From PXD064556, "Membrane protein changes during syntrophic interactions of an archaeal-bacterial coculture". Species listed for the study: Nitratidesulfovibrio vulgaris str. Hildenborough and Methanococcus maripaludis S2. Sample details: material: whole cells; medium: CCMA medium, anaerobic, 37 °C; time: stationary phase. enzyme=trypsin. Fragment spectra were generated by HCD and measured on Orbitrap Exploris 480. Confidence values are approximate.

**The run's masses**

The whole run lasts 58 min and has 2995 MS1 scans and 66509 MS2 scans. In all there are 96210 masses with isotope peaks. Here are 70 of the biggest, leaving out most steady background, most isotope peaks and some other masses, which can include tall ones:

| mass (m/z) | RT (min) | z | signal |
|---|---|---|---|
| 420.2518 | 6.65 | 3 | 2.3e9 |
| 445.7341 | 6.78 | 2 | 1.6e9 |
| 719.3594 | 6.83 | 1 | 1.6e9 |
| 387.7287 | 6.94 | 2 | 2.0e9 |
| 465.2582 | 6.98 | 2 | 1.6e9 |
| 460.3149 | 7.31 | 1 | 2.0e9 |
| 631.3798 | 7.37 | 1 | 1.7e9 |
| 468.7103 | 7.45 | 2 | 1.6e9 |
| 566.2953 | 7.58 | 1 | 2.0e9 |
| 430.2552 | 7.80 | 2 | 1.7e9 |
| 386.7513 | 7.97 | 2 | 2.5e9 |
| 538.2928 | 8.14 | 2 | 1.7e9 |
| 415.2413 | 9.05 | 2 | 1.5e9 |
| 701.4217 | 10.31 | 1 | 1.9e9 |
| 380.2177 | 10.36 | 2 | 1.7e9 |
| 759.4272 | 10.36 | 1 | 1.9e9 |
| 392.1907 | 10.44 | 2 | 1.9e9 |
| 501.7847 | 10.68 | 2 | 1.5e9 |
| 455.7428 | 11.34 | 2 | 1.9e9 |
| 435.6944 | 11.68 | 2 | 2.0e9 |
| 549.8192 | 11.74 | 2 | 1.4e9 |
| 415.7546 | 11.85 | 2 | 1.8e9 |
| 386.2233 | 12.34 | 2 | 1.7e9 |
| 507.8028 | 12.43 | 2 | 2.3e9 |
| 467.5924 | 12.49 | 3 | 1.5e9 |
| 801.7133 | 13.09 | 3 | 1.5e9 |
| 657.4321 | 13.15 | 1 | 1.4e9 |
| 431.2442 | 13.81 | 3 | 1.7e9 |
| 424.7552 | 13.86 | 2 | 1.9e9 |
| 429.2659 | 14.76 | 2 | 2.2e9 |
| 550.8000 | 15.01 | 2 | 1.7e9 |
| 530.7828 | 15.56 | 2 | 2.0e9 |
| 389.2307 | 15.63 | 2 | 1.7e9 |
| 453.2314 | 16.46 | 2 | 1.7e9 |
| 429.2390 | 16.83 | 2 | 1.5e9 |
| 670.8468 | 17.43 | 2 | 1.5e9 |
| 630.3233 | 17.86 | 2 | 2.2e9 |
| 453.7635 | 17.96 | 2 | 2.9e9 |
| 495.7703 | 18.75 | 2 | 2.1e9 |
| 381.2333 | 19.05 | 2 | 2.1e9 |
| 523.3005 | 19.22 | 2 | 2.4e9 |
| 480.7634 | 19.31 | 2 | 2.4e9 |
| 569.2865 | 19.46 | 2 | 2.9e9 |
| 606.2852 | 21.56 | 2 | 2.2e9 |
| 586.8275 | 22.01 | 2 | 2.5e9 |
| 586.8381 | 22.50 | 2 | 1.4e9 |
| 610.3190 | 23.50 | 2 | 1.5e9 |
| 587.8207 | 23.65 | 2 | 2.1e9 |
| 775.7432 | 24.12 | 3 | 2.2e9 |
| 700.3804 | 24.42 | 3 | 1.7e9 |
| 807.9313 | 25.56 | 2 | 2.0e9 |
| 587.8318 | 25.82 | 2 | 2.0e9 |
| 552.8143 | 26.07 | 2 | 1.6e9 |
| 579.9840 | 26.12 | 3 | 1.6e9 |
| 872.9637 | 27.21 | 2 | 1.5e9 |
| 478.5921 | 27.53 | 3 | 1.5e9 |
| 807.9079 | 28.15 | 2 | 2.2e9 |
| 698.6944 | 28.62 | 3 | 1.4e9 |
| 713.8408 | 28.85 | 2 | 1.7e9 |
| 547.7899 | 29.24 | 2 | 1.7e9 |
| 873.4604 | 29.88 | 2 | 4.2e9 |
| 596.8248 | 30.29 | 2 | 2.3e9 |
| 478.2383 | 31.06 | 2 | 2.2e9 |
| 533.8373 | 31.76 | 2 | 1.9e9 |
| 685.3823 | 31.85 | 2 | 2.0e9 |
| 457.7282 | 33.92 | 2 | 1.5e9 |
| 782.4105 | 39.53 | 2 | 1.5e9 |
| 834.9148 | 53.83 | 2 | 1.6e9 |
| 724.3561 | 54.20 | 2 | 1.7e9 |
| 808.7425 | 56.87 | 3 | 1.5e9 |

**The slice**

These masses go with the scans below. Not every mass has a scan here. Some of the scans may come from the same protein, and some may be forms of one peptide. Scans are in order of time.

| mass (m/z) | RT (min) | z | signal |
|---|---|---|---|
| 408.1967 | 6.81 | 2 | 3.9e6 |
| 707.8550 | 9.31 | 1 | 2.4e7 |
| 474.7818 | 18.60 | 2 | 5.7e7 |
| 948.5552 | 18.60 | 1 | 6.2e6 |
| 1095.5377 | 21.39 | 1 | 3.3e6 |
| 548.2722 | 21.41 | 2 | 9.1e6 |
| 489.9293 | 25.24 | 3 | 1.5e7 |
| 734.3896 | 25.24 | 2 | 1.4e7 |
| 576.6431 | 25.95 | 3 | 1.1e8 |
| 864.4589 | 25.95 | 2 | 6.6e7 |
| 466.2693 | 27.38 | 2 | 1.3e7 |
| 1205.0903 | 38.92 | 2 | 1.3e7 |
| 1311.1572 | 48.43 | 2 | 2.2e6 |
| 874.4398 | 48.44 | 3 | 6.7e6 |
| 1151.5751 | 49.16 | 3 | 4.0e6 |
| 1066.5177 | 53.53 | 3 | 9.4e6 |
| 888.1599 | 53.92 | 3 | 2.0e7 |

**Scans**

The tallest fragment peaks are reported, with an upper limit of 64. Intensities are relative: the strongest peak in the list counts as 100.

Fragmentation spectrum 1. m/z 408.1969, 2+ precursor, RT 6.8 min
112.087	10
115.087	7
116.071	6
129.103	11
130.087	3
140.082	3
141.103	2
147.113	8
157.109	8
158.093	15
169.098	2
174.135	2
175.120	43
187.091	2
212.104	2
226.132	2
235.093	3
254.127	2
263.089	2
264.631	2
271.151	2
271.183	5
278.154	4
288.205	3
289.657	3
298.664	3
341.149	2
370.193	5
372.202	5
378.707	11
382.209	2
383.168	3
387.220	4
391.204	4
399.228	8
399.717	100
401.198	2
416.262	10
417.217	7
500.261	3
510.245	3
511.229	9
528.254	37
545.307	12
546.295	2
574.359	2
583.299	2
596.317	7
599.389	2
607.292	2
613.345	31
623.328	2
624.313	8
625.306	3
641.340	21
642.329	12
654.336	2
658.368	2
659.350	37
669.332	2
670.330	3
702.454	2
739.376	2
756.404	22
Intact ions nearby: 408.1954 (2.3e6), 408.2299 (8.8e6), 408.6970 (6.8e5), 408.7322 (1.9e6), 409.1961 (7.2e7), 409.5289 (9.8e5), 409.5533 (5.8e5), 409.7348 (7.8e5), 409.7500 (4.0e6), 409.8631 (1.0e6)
Fragment annotation:
m/z 112.087: imm(R-NH3)
m/z 141.103: a2
m/z 157.109: y1-H2O
m/z 158.093: y1-NH3
m/z 169.098: b2
m/z 175.120: y1
m/z 654.336: y6-CH4SO
Peptide call: PANPNM(+15.99)R
Confidence: likely, 80%
Protein: Chemotaxis protein CheY (cheY-3, Q726C5, Nitratidesulfovibrio vulgaris), if the peptide is right

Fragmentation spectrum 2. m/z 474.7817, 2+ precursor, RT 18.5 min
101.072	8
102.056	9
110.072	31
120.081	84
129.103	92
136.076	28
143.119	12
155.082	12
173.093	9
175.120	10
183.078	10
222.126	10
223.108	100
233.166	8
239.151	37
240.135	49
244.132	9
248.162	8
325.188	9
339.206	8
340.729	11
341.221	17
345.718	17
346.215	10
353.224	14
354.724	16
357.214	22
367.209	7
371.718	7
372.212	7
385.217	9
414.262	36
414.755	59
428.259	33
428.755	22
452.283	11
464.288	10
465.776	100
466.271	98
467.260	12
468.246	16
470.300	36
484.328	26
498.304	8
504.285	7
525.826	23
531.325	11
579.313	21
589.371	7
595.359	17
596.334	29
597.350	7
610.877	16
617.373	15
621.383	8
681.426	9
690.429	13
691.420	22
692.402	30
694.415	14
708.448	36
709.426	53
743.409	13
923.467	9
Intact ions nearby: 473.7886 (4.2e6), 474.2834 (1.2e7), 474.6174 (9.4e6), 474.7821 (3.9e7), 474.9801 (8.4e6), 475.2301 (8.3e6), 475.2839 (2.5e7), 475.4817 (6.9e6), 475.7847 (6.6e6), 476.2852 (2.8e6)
Fragment annotation:
m/z 101.072: a1
m/z 120.081: imm(F)
m/z 223.108: y2
m/z 239.151: b2-H2O
m/z 240.135: b2-NH3
m/z 353.224: b3-NH3
m/z 354.724: b6-H2O++
m/z 357.214: int(KID)
m/z 428.259: b7-H2O++
m/z 428.755: b7-NH3++
m/z 464.288: y4
m/z 465.776: precursor-H2O++
m/z 466.271: precursor-NH3++
m/z 467.260: b4-H2O
m/z 468.246: b4-NH3
m/z 470.300: int(IDKI)
m/z 504.285: int(DKIF)
m/z 579.313: y5
m/z 595.359: b5-H2O
m/z 596.334: b5-NH3
m/z 692.402: y6
m/z 708.448: b6-H2O
m/z 709.426: b6-NH3
Peptide call: QKIDKIFG
Confidence: confident, 99%
Protein: Chemotaxis protein CheY (cheY-3, Q726C5, Nitratidesulfovibrio vulgaris)

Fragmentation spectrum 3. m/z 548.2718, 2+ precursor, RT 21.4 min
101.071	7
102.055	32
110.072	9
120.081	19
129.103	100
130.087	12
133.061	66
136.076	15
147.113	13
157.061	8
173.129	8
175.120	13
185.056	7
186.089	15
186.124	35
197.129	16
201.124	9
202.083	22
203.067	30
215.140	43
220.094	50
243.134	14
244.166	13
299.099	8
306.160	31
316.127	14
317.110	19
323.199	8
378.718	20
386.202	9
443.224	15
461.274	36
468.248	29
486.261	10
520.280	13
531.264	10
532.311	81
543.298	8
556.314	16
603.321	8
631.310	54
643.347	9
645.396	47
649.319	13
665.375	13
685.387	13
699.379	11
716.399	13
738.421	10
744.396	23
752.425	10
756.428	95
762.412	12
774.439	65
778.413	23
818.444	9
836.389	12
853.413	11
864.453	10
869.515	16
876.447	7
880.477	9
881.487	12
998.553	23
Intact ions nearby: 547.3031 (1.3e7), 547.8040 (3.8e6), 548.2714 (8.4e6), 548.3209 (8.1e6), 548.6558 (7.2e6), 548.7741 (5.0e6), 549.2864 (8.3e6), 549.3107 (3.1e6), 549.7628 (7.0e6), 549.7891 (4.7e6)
Fragment annotation:
m/z 102.055: a1
m/z 133.061: y1
m/z 136.076: imm(Y)
m/z 202.083: y2-H2O
m/z 203.067: y2-NH3
m/z 215.140: a2
m/z 220.094: y2
m/z 243.134: b2
m/z 316.127: y3-H2O
m/z 317.110: y3-NH3
m/z 468.248: b4-H2O
m/z 486.261: b4
m/z 520.280: int(LKDY)
m/z 631.310: b5-H2O
m/z 649.319: b5
m/z 744.396: b6-H2O
m/z 762.412: b6
m/z 836.389: y7-NH3
m/z 853.413: y7
m/z 876.447: b7
Peptide call: ELKDYLNSN
Confidence: confident, 99%
Protein: Thioredoxin (MMP1388, Q6LXG3, Methanococcus maripaludis)
Another precursor seems to contribute: LSLKAGDAIEIAGKEK, 3+, precursor 548.32. Ions: y1 147.113, b2 201.124, y4 461.274, y5 532.311, y6 645.396, b7 685.387, b8 756.428, y7 774.439, b9 869.515, b10 998.553

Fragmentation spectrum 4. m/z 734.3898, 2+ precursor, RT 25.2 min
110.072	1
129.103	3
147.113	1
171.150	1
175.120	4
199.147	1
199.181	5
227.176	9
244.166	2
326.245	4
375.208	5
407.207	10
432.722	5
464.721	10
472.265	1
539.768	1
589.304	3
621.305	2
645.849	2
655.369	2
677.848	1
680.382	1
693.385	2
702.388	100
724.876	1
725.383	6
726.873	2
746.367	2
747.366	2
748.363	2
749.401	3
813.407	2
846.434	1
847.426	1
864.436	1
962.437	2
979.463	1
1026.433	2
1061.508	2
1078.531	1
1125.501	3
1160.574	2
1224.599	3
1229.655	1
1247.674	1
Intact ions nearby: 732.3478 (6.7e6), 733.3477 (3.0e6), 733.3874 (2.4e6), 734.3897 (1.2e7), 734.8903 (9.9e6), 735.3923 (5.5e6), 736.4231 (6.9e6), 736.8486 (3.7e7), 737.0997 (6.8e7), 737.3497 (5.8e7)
Fragment annotation:
m/z 175.120: y1
m/z 199.181: a2
m/z 227.176: b2
m/z 326.245: b3
m/z 375.208: y6-CH4SO++
m/z 407.207: y6++
m/z 432.722: y7-CH4SO++
m/z 464.721: y7++
m/z 589.304: y10-CH4SO++
m/z 621.305: y10++
m/z 645.849: y11-CH4SO++
m/z 655.369: b6
m/z 677.848: y11++
m/z 702.388: precursor-CH4SO++
m/z 725.383: precursor-H2O++
m/z 813.407: y6
m/z 864.436: y7-CH4SO
m/z 979.463: y8-CH4SO
m/z 1026.433: y8-NH3
m/z 1078.531: y9-CH4SO
m/z 1125.501: y9-NH3
m/z 1229.655: b11-CH4SO
Peptide call: ILVVDDFSTM(+15.99)RR
Confidence: confident, 99%
Protein: Chemotaxis protein CheY (cheY-3, Q726C5, Nitratidesulfovibrio vulgaris)

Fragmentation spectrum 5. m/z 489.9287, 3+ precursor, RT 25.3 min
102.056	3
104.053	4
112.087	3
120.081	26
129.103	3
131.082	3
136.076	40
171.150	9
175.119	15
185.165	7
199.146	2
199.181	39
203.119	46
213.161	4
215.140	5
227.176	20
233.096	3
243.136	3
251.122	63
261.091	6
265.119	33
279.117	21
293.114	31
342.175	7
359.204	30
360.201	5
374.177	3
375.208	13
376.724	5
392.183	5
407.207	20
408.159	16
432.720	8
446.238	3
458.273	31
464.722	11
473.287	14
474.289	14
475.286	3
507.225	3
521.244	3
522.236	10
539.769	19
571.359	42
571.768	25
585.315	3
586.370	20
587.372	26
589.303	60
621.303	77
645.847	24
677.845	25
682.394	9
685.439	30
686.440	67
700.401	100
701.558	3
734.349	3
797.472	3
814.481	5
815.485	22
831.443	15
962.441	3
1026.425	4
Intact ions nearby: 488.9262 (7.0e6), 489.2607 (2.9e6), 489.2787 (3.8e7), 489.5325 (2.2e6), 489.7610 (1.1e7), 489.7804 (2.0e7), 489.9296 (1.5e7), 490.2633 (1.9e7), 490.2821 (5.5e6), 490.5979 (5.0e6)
Same neutral mass as scan 4, at another charge and at about the same time. Shared peaks include that scan's b2, y1, y6++, y7++, y10++ and y11++.
Fragment annotation:
m/z 104.053: imm(M)
m/z 112.087: imm(R-NH3)
m/z 120.081: imm(F)
m/z 175.119: y1
m/z 199.181: a2
m/z 227.176: b2
m/z 375.208: y6-CH4SO++
m/z 407.207: y6++
m/z 432.720: y7-CH4SO++
m/z 464.722: y7++
m/z 522.236: y8++
m/z 539.769: y9-CH4SO++
m/z 571.768: y9++
m/z 589.303: y10-CH4SO++
m/z 621.303: y10++
m/z 645.847: y11-CH4SO++
m/z 677.845: y11++
m/z 1026.425: y8-NH3
Peptide call: ILVVDDFSTM(+15.99)RR
Confidence: confident, 99%
Protein: Chemotaxis protein CheY (cheY-3, Q726C5, Nitratidesulfovibrio vulgaris)
Another precursor seems to contribute: FMEIVPSR, 2+, precursor 489.76. Ions: b2 279.117, y3 359.204, b3 408.159, y4 458.273, b4 521.244, y5 571.359, y6 700.401, y7 831.443

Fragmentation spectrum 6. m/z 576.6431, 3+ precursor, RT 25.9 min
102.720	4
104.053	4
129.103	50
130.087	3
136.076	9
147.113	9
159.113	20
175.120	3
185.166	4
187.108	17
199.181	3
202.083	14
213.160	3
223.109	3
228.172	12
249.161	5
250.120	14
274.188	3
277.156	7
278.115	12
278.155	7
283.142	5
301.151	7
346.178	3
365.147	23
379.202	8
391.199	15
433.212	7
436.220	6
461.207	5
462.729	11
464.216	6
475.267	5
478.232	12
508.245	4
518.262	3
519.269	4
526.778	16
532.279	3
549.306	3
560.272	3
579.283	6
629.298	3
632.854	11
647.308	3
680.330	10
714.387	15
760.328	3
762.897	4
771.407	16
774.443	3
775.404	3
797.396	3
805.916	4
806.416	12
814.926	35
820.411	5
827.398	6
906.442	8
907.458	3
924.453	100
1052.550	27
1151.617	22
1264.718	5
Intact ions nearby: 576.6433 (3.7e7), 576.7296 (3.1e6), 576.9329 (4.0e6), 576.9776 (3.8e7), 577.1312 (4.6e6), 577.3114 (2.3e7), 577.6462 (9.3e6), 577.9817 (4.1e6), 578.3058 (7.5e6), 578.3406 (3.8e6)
Fragment annotation:
m/z 104.053: imm(M)
m/z 129.103: y1-H2O
m/z 130.087: y1-NH3
m/z 136.076: imm(Y)
m/z 147.113: y1
m/z 159.113: a2
m/z 185.166: int(IV-CO)
m/z 187.108: b2
m/z 202.083: int(SN)
m/z 213.160: int(IV)
m/z 228.172: int(VK)
m/z 249.161: int(YI-CO)
m/z 250.120: int(NY-CO)
m/z 277.156: int(YI)
m/z 278.115: int(NY)
m/z 278.155: y2
m/z 283.142: b3-H2O
m/z 301.151: b3
m/z 346.178: int(PFT)
m/z 365.147: int(SNY)
m/z 379.202: y3
m/z 391.199: int(NYI)
m/z 436.220: a4
m/z 462.729: y8++
m/z 464.216: b4
m/z 478.232: int(SNYI)
m/z 508.245: y4
m/z 518.262: y9-NH3++
m/z 526.778: y9++
m/z 560.272: b5-NH3
m/z 579.283: y5
m/z 632.854: y11++
m/z 647.308: int(PFTAET)
m/z 680.330: y6
m/z 714.387: y12++
m/z 762.897: y13-NH3++
m/z 771.407: y13++
m/z 805.916: y14-H2O++
m/z 806.416: y14-NH3++
m/z 814.926: y14++
m/z 827.398: y7
m/z 906.442: y8-H2O
m/z 924.453: y8
m/z 1052.550: y9
m/z 1151.617: y10
Peptide call: VSNYIVKPFTAETMK
Confidence: confident, 99%
Protein: Chemotaxis protein CheY (cheY-3, Q726C5, Nitratidesulfovibrio vulgaris)

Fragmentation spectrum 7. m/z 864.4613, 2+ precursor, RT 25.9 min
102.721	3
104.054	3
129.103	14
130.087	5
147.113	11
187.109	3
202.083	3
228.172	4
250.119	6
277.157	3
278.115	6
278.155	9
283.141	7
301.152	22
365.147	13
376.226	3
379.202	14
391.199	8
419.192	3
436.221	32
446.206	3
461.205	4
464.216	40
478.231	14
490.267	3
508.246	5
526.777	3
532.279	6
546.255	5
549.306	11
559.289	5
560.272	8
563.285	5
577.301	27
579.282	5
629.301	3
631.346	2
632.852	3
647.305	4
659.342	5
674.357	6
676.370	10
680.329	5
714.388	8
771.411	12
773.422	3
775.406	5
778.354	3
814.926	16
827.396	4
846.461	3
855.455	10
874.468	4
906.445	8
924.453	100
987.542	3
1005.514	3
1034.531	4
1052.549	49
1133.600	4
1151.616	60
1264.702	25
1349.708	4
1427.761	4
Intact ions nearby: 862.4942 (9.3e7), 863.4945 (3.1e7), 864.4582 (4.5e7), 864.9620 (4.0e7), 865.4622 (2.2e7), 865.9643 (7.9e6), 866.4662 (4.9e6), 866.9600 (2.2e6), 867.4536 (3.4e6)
Same neutral mass as scan 6, at another charge and at about the same time. Recurring here: that scan's y8, y9, y9++, y10, y11++, y12++, y13++ and y14++.
Fragment annotation:
m/z 104.054: imm(M)
m/z 129.103: y1-H2O
m/z 130.087: y1-NH3
m/z 147.113: y1
m/z 187.109: b2
m/z 202.083: int(SN)
m/z 228.172: int(VK)
m/z 250.119: int(NY-CO)
m/z 277.157: int(YI)
m/z 278.115: int(NY)
m/z 278.155: y2
m/z 283.141: b3-H2O
m/z 301.152: b3
m/z 365.147: int(SNY)
m/z 376.226: int(YIV)
m/z 379.202: y3
m/z 391.199: int(NYI)
m/z 436.221: a4
m/z 446.206: b4-H2O
m/z 464.216: b4
m/z 478.231: int(SNYI)
m/z 490.267: int(NYIV)
m/z 508.246: y4
m/z 526.777: y9++
m/z 546.255: int(PFTAE)
m/z 549.306: a5
m/z 559.289: b5-H2O
m/z 560.272: b5-NH3
m/z 577.301: b5
m/z 579.282: y5
m/z 632.852: y11++
m/z 647.305: int(PFTAET)
m/z 659.342: b6-NH3
m/z 676.370: b6
m/z 680.329: y6
m/z 714.388: y12++
m/z 771.411: y13++
m/z 814.926: y14++
m/z 827.396: y7
m/z 855.455: precursor-H2O++
m/z 906.445: y8-H2O
m/z 924.453: y8
m/z 1034.531: y9-H2O
m/z 1052.549: y9
m/z 1133.600: y10-H2O
m/z 1151.616: y10
m/z 1264.702: y11
m/z 1349.708: b12
m/z 1427.761: y12
Peptide call: VSNYIVKPFTAETMK
Confidence: confident, 99%
Protein: Chemotaxis protein CheY (cheY-3, Q726C5, Nitratidesulfovibrio vulgaris)

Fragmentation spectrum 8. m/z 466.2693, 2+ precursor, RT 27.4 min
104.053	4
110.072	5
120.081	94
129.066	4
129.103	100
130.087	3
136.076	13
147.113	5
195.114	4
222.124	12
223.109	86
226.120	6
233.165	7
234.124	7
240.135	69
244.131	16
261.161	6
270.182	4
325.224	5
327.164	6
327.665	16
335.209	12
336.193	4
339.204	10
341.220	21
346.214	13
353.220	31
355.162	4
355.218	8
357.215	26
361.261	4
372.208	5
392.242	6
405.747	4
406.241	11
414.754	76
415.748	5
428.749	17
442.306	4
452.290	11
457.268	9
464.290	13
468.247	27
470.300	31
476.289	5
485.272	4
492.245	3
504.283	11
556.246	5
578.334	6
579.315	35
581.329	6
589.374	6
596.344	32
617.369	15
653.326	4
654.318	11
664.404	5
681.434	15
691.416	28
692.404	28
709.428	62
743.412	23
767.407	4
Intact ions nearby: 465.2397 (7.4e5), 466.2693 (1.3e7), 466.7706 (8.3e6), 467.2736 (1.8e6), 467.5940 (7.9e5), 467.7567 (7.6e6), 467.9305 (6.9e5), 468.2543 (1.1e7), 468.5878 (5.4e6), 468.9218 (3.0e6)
Compared with scan 2, the neutral mass is about 17.02 Da lighter. Shared peaks include scan 2's y2, y4, y5 and y6.
Fragment annotation:
m/z 120.081: imm(F)
m/z 222.124: b2-H2O
m/z 223.109: y2
m/z 233.165: int(IF-CO)
m/z 240.135: b2
m/z 244.131: int(DK)
m/z 261.161: int(IF)
m/z 325.224: a3
m/z 335.209: b3-H2O
m/z 336.193: y3
m/z 346.214: b6-H2O++
m/z 353.220: b3
m/z 355.218: b6++
m/z 357.215: int(KID)
m/z 428.749: b7++
m/z 464.290: y4
m/z 468.247: b4
m/z 470.300: int(IDKI)
m/z 504.283: int(DKIF)
m/z 578.334: b5-H2O
m/z 579.315: y5
m/z 596.344: b5
m/z 681.434: a6
m/z 691.416: b6-H2O
m/z 692.404: y6
m/z 709.428: b6
Peptide call: (-17.03)-QKIDKIFG
Confidence: confident, 99%
Protein: Chemotaxis protein CheY (cheY-3, Q726C5, Nitratidesulfovibrio vulgaris)

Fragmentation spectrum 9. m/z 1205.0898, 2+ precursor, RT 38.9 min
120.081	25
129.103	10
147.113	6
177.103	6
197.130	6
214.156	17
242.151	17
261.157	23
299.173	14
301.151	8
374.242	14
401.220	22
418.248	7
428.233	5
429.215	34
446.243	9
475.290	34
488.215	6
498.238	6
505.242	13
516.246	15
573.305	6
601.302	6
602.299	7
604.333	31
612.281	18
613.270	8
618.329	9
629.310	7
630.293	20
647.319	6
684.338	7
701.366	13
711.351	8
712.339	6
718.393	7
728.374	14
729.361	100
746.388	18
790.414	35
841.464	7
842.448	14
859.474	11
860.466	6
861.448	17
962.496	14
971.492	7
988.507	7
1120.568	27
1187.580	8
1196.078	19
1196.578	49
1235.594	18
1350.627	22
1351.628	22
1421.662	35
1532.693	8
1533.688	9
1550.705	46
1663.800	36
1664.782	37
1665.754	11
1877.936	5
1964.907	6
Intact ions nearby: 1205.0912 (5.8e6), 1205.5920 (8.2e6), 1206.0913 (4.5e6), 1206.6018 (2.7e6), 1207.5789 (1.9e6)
Fragment annotation:
m/z 120.081: imm(F)
m/z 129.103: y1-H2O
m/z 147.113: y1
m/z 214.156: a2
m/z 242.151: b2
m/z 261.157: y2
m/z 299.173: b3
m/z 301.151: int(SNV)
m/z 374.242: y3
m/z 418.248: a4
m/z 428.233: b4-H2O
m/z 429.215: b4-NH3
m/z 446.243: b4
m/z 475.290: y4
m/z 488.215: int(TAWE)
m/z 516.246: b5-NH3
m/z 604.333: y5
m/z 629.310: b6-H2O
m/z 630.293: b6-NH3
m/z 647.319: b6
m/z 718.393: a7
m/z 728.374: b7-H2O
m/z 729.361: b7-NH3
m/z 746.388: b7
m/z 790.414: y6
m/z 841.464: b8-H2O
m/z 842.448: b8-NH3
m/z 859.474: b8
m/z 861.448: y7
m/z 962.496: y8
m/z 971.492: b9-NH3
m/z 988.507: b9
m/z 1120.568: y10
m/z 1196.078: precursor-H2O++
m/z 1196.578: precursor-NH3++
m/z 1235.594: y11
m/z 1350.627: y12
m/z 1351.628: y12 iso1
m/z 1421.662: y13
m/z 1532.693: y14-H2O
m/z 1533.688: y14-NH3
m/z 1550.705: y14
m/z 1663.800: y15
Peptide call: QLGFSNVIEADDGTTAWETLNK
Confidence: confident, 99%
Protein: Chemotaxis protein CheY (cheY-3, Q726C5, Nitratidesulfovibrio vulgaris)

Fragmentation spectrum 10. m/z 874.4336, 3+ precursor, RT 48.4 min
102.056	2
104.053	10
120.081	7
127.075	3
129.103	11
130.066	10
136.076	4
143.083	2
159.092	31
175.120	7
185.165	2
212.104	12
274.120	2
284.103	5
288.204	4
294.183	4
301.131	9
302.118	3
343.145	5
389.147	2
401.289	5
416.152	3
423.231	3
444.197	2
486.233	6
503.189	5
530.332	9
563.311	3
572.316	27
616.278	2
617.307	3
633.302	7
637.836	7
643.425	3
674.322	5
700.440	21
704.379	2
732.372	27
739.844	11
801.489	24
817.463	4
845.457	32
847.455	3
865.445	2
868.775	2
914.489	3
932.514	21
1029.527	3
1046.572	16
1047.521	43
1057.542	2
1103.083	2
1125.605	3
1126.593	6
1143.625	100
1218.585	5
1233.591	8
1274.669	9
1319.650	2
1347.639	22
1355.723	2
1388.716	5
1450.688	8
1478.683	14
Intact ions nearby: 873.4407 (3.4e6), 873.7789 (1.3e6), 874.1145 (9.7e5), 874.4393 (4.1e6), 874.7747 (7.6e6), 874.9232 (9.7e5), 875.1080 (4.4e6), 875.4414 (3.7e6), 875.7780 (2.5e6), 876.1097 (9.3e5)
Fragment annotation:
m/z 102.056: imm(E)
m/z 104.053: imm(M)
m/z 120.081: imm(F)
m/z 159.092: imm(W)
m/z 175.120: y1
m/z 212.104: int(PN)
m/z 274.120: int(DW-CO)
m/z 288.204: y2
m/z 301.131: int(WN)
m/z 302.118: int(DW)
m/z 343.145: int(NMP)
m/z 389.147: int(SDW)
m/z 401.289: y3
m/z 423.231: b7++
m/z 444.197: int(PNMT)
m/z 486.233: b4
m/z 503.189: int(SDWN)
m/z 530.332: y4
m/z 563.311: y10-H2O++
m/z 572.316: y10++
m/z 616.278: b5-NH3
m/z 617.307: b10++
m/z 633.302: b5
m/z 637.836: y11++
m/z 674.322: b11++
m/z 700.440: y6
m/z 704.379: a6
m/z 732.372: b6
m/z 739.844: b12++
m/z 801.489: y7
m/z 817.463: a7
m/z 845.457: b7
m/z 1046.572: y9
m/z 1047.521: b9
m/z 1125.605: y10-H2O
m/z 1126.593: y10-NH3
m/z 1143.625: y10
m/z 1233.591: b10
m/z 1274.669: y11
m/z 1319.650: a11
m/z 1347.639: b11
m/z 1388.716: y12
m/z 1450.688: a12
m/z 1478.683: b12
Peptide call: DRVDFVISDWNMPNMTGIELLR
Confidence: probable, 90%
Protein: Chemotaxis protein CheY (cheY-3, Q726C5, Nitratidesulfovibrio vulgaris)

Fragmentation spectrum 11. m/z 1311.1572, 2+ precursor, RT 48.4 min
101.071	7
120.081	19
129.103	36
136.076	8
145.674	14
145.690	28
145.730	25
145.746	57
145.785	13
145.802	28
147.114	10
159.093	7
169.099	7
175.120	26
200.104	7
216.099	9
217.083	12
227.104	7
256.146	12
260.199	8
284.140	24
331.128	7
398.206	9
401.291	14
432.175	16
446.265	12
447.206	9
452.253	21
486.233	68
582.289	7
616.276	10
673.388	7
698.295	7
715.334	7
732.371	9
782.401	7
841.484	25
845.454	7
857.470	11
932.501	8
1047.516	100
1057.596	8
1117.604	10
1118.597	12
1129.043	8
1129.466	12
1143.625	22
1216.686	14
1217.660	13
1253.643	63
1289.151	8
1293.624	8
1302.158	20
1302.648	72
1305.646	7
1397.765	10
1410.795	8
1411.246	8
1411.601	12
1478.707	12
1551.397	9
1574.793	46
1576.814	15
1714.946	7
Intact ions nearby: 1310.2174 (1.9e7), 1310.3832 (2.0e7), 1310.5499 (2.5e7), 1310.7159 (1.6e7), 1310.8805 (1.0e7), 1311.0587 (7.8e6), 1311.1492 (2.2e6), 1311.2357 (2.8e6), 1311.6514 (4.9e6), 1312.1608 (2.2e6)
The same neutral mass as scan 10, at another charge and at about the same time. Shared peaks include scan 10's b4, b6, b7, b9, y1, y3 and y10.
Fragment annotation:
m/z 120.081: imm(F)
m/z 159.093: imm(W)
m/z 175.120: y1
m/z 401.291: y3
m/z 432.175: int(WNM)
m/z 486.233: b4
m/z 616.276: b5-NH3
m/z 732.371: b6
m/z 845.454: b7
m/z 1047.516: b9
m/z 1143.625: y10
m/z 1253.643: y21++
m/z 1302.158: precursor-H2O++
m/z 1302.648: precursor-NH3++
m/z 1574.793: y13
Peptide call: DRVDFVISDWNMPNMTGIELLR
Confidence: probable, 90%
Protein: Chemotaxis protein CheY (cheY-3, Q726C5, Nitratidesulfovibrio vulgaris)

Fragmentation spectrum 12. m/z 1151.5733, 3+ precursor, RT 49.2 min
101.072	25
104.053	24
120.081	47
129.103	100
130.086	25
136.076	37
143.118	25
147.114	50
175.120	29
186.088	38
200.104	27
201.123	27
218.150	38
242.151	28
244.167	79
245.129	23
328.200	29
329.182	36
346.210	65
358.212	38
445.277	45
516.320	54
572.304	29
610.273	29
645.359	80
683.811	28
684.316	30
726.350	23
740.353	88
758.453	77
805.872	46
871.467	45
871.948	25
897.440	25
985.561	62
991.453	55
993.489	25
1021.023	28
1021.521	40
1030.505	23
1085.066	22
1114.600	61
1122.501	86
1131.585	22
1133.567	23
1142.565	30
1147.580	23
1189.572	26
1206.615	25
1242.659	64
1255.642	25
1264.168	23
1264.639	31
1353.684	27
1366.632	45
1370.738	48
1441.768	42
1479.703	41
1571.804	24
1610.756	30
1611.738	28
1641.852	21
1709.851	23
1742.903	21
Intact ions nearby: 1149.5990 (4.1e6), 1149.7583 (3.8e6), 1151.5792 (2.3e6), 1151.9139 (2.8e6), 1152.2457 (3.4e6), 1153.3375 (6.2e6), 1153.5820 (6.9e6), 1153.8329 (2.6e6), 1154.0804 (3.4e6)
Fragment annotation:
m/z 101.072: imm(Q)
m/z 104.053: imm(M)
m/z 120.081: b2-NH3++
m/z 129.103: y1-H2O
m/z 130.086: y1-NH3
m/z 147.114: y1
m/z 200.104: int(AQ)
m/z 201.123: y2-NH3
m/z 218.150: y2
m/z 245.129: int(PF)
m/z 328.200: y3-H2O
m/z 329.182: y3-NH3
m/z 346.210: y3
m/z 358.212: int(PFL)
m/z 445.277: y4
m/z 516.320: y5
m/z 610.273: b11++
m/z 645.359: y6
m/z 683.811: b12++
m/z 684.316: b12++ iso1
m/z 740.353: b13++
m/z 758.453: y7
m/z 805.872: b14++
m/z 871.948: y16++
m/z 985.561: y9
m/z 991.453: b9
m/z 1114.600: y10
m/z 1122.501: b10
m/z 1242.659: y11
m/z 1353.684: y12-NH3
m/z 1366.632: b12
m/z 1370.738: y12
m/z 1441.768: y13
m/z 1479.703: b13
m/z 1610.756: b14
m/z 1641.852: y15
m/z 1742.903: y16
Peptide call: VRASEEFGDMPFLMVTAEAQQENIIEAVQAK picked at isotope +1
Confidence: confident, 99%
Protein: Chemotaxis protein CheY (cheY-3, Q726C5, Nitratidesulfovibrio vulgaris)

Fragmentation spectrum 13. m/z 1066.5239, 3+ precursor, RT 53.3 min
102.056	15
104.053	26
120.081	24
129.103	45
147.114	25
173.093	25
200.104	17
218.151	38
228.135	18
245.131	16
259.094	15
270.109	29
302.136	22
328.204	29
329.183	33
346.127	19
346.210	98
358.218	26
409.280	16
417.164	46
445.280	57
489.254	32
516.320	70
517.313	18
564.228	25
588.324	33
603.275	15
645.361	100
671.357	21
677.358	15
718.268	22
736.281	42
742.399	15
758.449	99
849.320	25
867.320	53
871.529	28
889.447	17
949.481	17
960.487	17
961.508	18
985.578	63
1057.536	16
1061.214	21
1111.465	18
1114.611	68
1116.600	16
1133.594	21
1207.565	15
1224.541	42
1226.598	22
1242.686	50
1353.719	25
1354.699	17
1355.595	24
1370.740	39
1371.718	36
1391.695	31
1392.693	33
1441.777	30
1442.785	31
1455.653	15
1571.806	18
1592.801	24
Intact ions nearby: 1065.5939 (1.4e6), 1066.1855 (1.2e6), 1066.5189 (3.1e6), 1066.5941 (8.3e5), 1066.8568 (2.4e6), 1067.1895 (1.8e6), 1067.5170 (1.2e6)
Fragment annotation:
m/z 102.056: imm(E)
m/z 104.053: imm(M)
m/z 120.081: imm(F)
m/z 129.103: y1-H2O
m/z 147.114: y1
m/z 173.093: int(TA)
m/z 200.104: int(AQ)
m/z 218.151: y2
m/z 228.135: int(NI)
m/z 245.131: int(PF)
m/z 259.094: int(EE)
m/z 270.109: b3-H2O
m/z 302.136: int(TAE)
m/z 329.183: y3-NH3
m/z 346.127: int(SEE)
m/z 346.210: y3
m/z 417.164: b4
m/z 445.280: y4
m/z 489.254: int(MPFL)
m/z 516.320: y5
m/z 564.228: b5
m/z 588.324: int(PFLMV)
m/z 645.361: y6
m/z 677.358: y12-NH3++
m/z 718.268: b7-H2O
m/z 736.281: b7
m/z 758.449: y7
m/z 849.320: b8-H2O
m/z 867.320: b8
m/z 871.529: y8
m/z 985.578: y9
m/z 1111.465: b10
m/z 1114.611: y10
m/z 1224.541: b11
m/z 1242.686: y11
m/z 1353.719: y12-NH3
m/z 1355.595: b12
m/z 1370.740: y12
m/z 1441.777: y13
m/z 1442.785: y13 iso1
Peptide call: ASEEFGDMPFLMVTAEAQQENIIEAVQAK picked at isotope +1
Confidence: confident, 98%
Protein: Chemotaxis protein CheY (cheY-3, Q726C5, Nitratidesulfovibrio vulgaris)

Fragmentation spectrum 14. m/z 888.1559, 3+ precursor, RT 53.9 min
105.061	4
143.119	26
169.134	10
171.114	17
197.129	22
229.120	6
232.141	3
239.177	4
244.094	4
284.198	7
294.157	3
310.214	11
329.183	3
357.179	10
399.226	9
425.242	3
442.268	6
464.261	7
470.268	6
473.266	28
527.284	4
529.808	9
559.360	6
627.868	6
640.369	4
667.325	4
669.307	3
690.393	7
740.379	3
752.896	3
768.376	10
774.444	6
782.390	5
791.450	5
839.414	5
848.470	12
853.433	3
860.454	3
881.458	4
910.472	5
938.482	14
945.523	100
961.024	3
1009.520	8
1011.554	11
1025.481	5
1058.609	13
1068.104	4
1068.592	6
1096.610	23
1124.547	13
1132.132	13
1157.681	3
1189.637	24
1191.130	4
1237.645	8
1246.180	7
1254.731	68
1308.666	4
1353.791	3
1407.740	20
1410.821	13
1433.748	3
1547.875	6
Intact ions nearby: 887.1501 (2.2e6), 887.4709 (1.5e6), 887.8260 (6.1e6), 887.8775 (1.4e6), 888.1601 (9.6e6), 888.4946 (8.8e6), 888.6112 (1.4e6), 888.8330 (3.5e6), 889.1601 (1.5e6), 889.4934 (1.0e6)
Fragment annotation: no ion series assigned
Peptide call: no peptide assigned
Several fragments fit a peptide of similar m/z: GLLDAGLTEMLHGVPVLPGTMTLIGR, 3+, precursor 887.83. Ions: b2 171.114, y2 232.141, b3 284.198, b4 399.226, b6 527.284, y5 559.360, b7 640.369, y6 690.393, y7 791.450, y8 848.470, y9 945.523, y10 1058.609, y12 1254.731, b13 1308.666, y13 1353.791, y14 1410.821, y15 1547.875

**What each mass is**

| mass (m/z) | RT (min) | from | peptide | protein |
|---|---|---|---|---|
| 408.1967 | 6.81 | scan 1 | PANPNM(+15.99)R (uncertain) | cheY-3, if the peptide is right |
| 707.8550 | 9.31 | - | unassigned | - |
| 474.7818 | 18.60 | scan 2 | QKIDKIFG | cheY-3 |
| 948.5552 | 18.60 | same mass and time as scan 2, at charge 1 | QKIDKIFG | cheY-3 |
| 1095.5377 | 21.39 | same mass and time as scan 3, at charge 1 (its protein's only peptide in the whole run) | ELKDYLNSN | Thioredoxin (Q6LXG3) (rests on one peptide) |
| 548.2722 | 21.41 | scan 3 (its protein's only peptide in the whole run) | ELKDYLNSN | Thioredoxin (Q6LXG3) (rests on one peptide) |
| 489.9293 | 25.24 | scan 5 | ILVVDDFSTM(+15.99)RR | cheY-3 |
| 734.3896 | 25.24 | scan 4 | ILVVDDFSTM(+15.99)RR | cheY-3 |
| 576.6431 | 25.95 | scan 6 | VSNYIVKPFTAETMK | cheY-3 |
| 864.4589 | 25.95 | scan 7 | VSNYIVKPFTAETMK | cheY-3 |
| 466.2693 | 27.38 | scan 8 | (-17.03)-QKIDKIFG | cheY-3 |
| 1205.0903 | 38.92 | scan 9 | QLGFSNVIEADDGTTAWETLNK | cheY-3 |
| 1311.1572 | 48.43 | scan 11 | DRVDFVISDWNMPNMTGIELLR | cheY-3 |
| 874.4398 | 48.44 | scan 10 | DRVDFVISDWNMPNMTGIELLR | cheY-3 |
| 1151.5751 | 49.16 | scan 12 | VRASEEFGDMPFLMVTAEAQQENIIEAVQAK picked at isotope +1 | cheY-3 |
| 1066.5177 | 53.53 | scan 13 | ASEEFGDMPFLMVTAEAQQENIIEAVQAK picked at isotope +1 | cheY-3 |
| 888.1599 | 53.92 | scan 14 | unassigned | - |

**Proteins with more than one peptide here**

- Scans 2, 4, 5, 6, 7, 8, 9, 10, 11, 12 and 13: 7 peptides of Chemotaxis protein CheY (cheY-3, Q726C5, Nitratidesulfovibrio vulgaris). These scans cover residues 9-20, 28-71 and 73-126 of its 126 residues. Scan 1 may belong here too.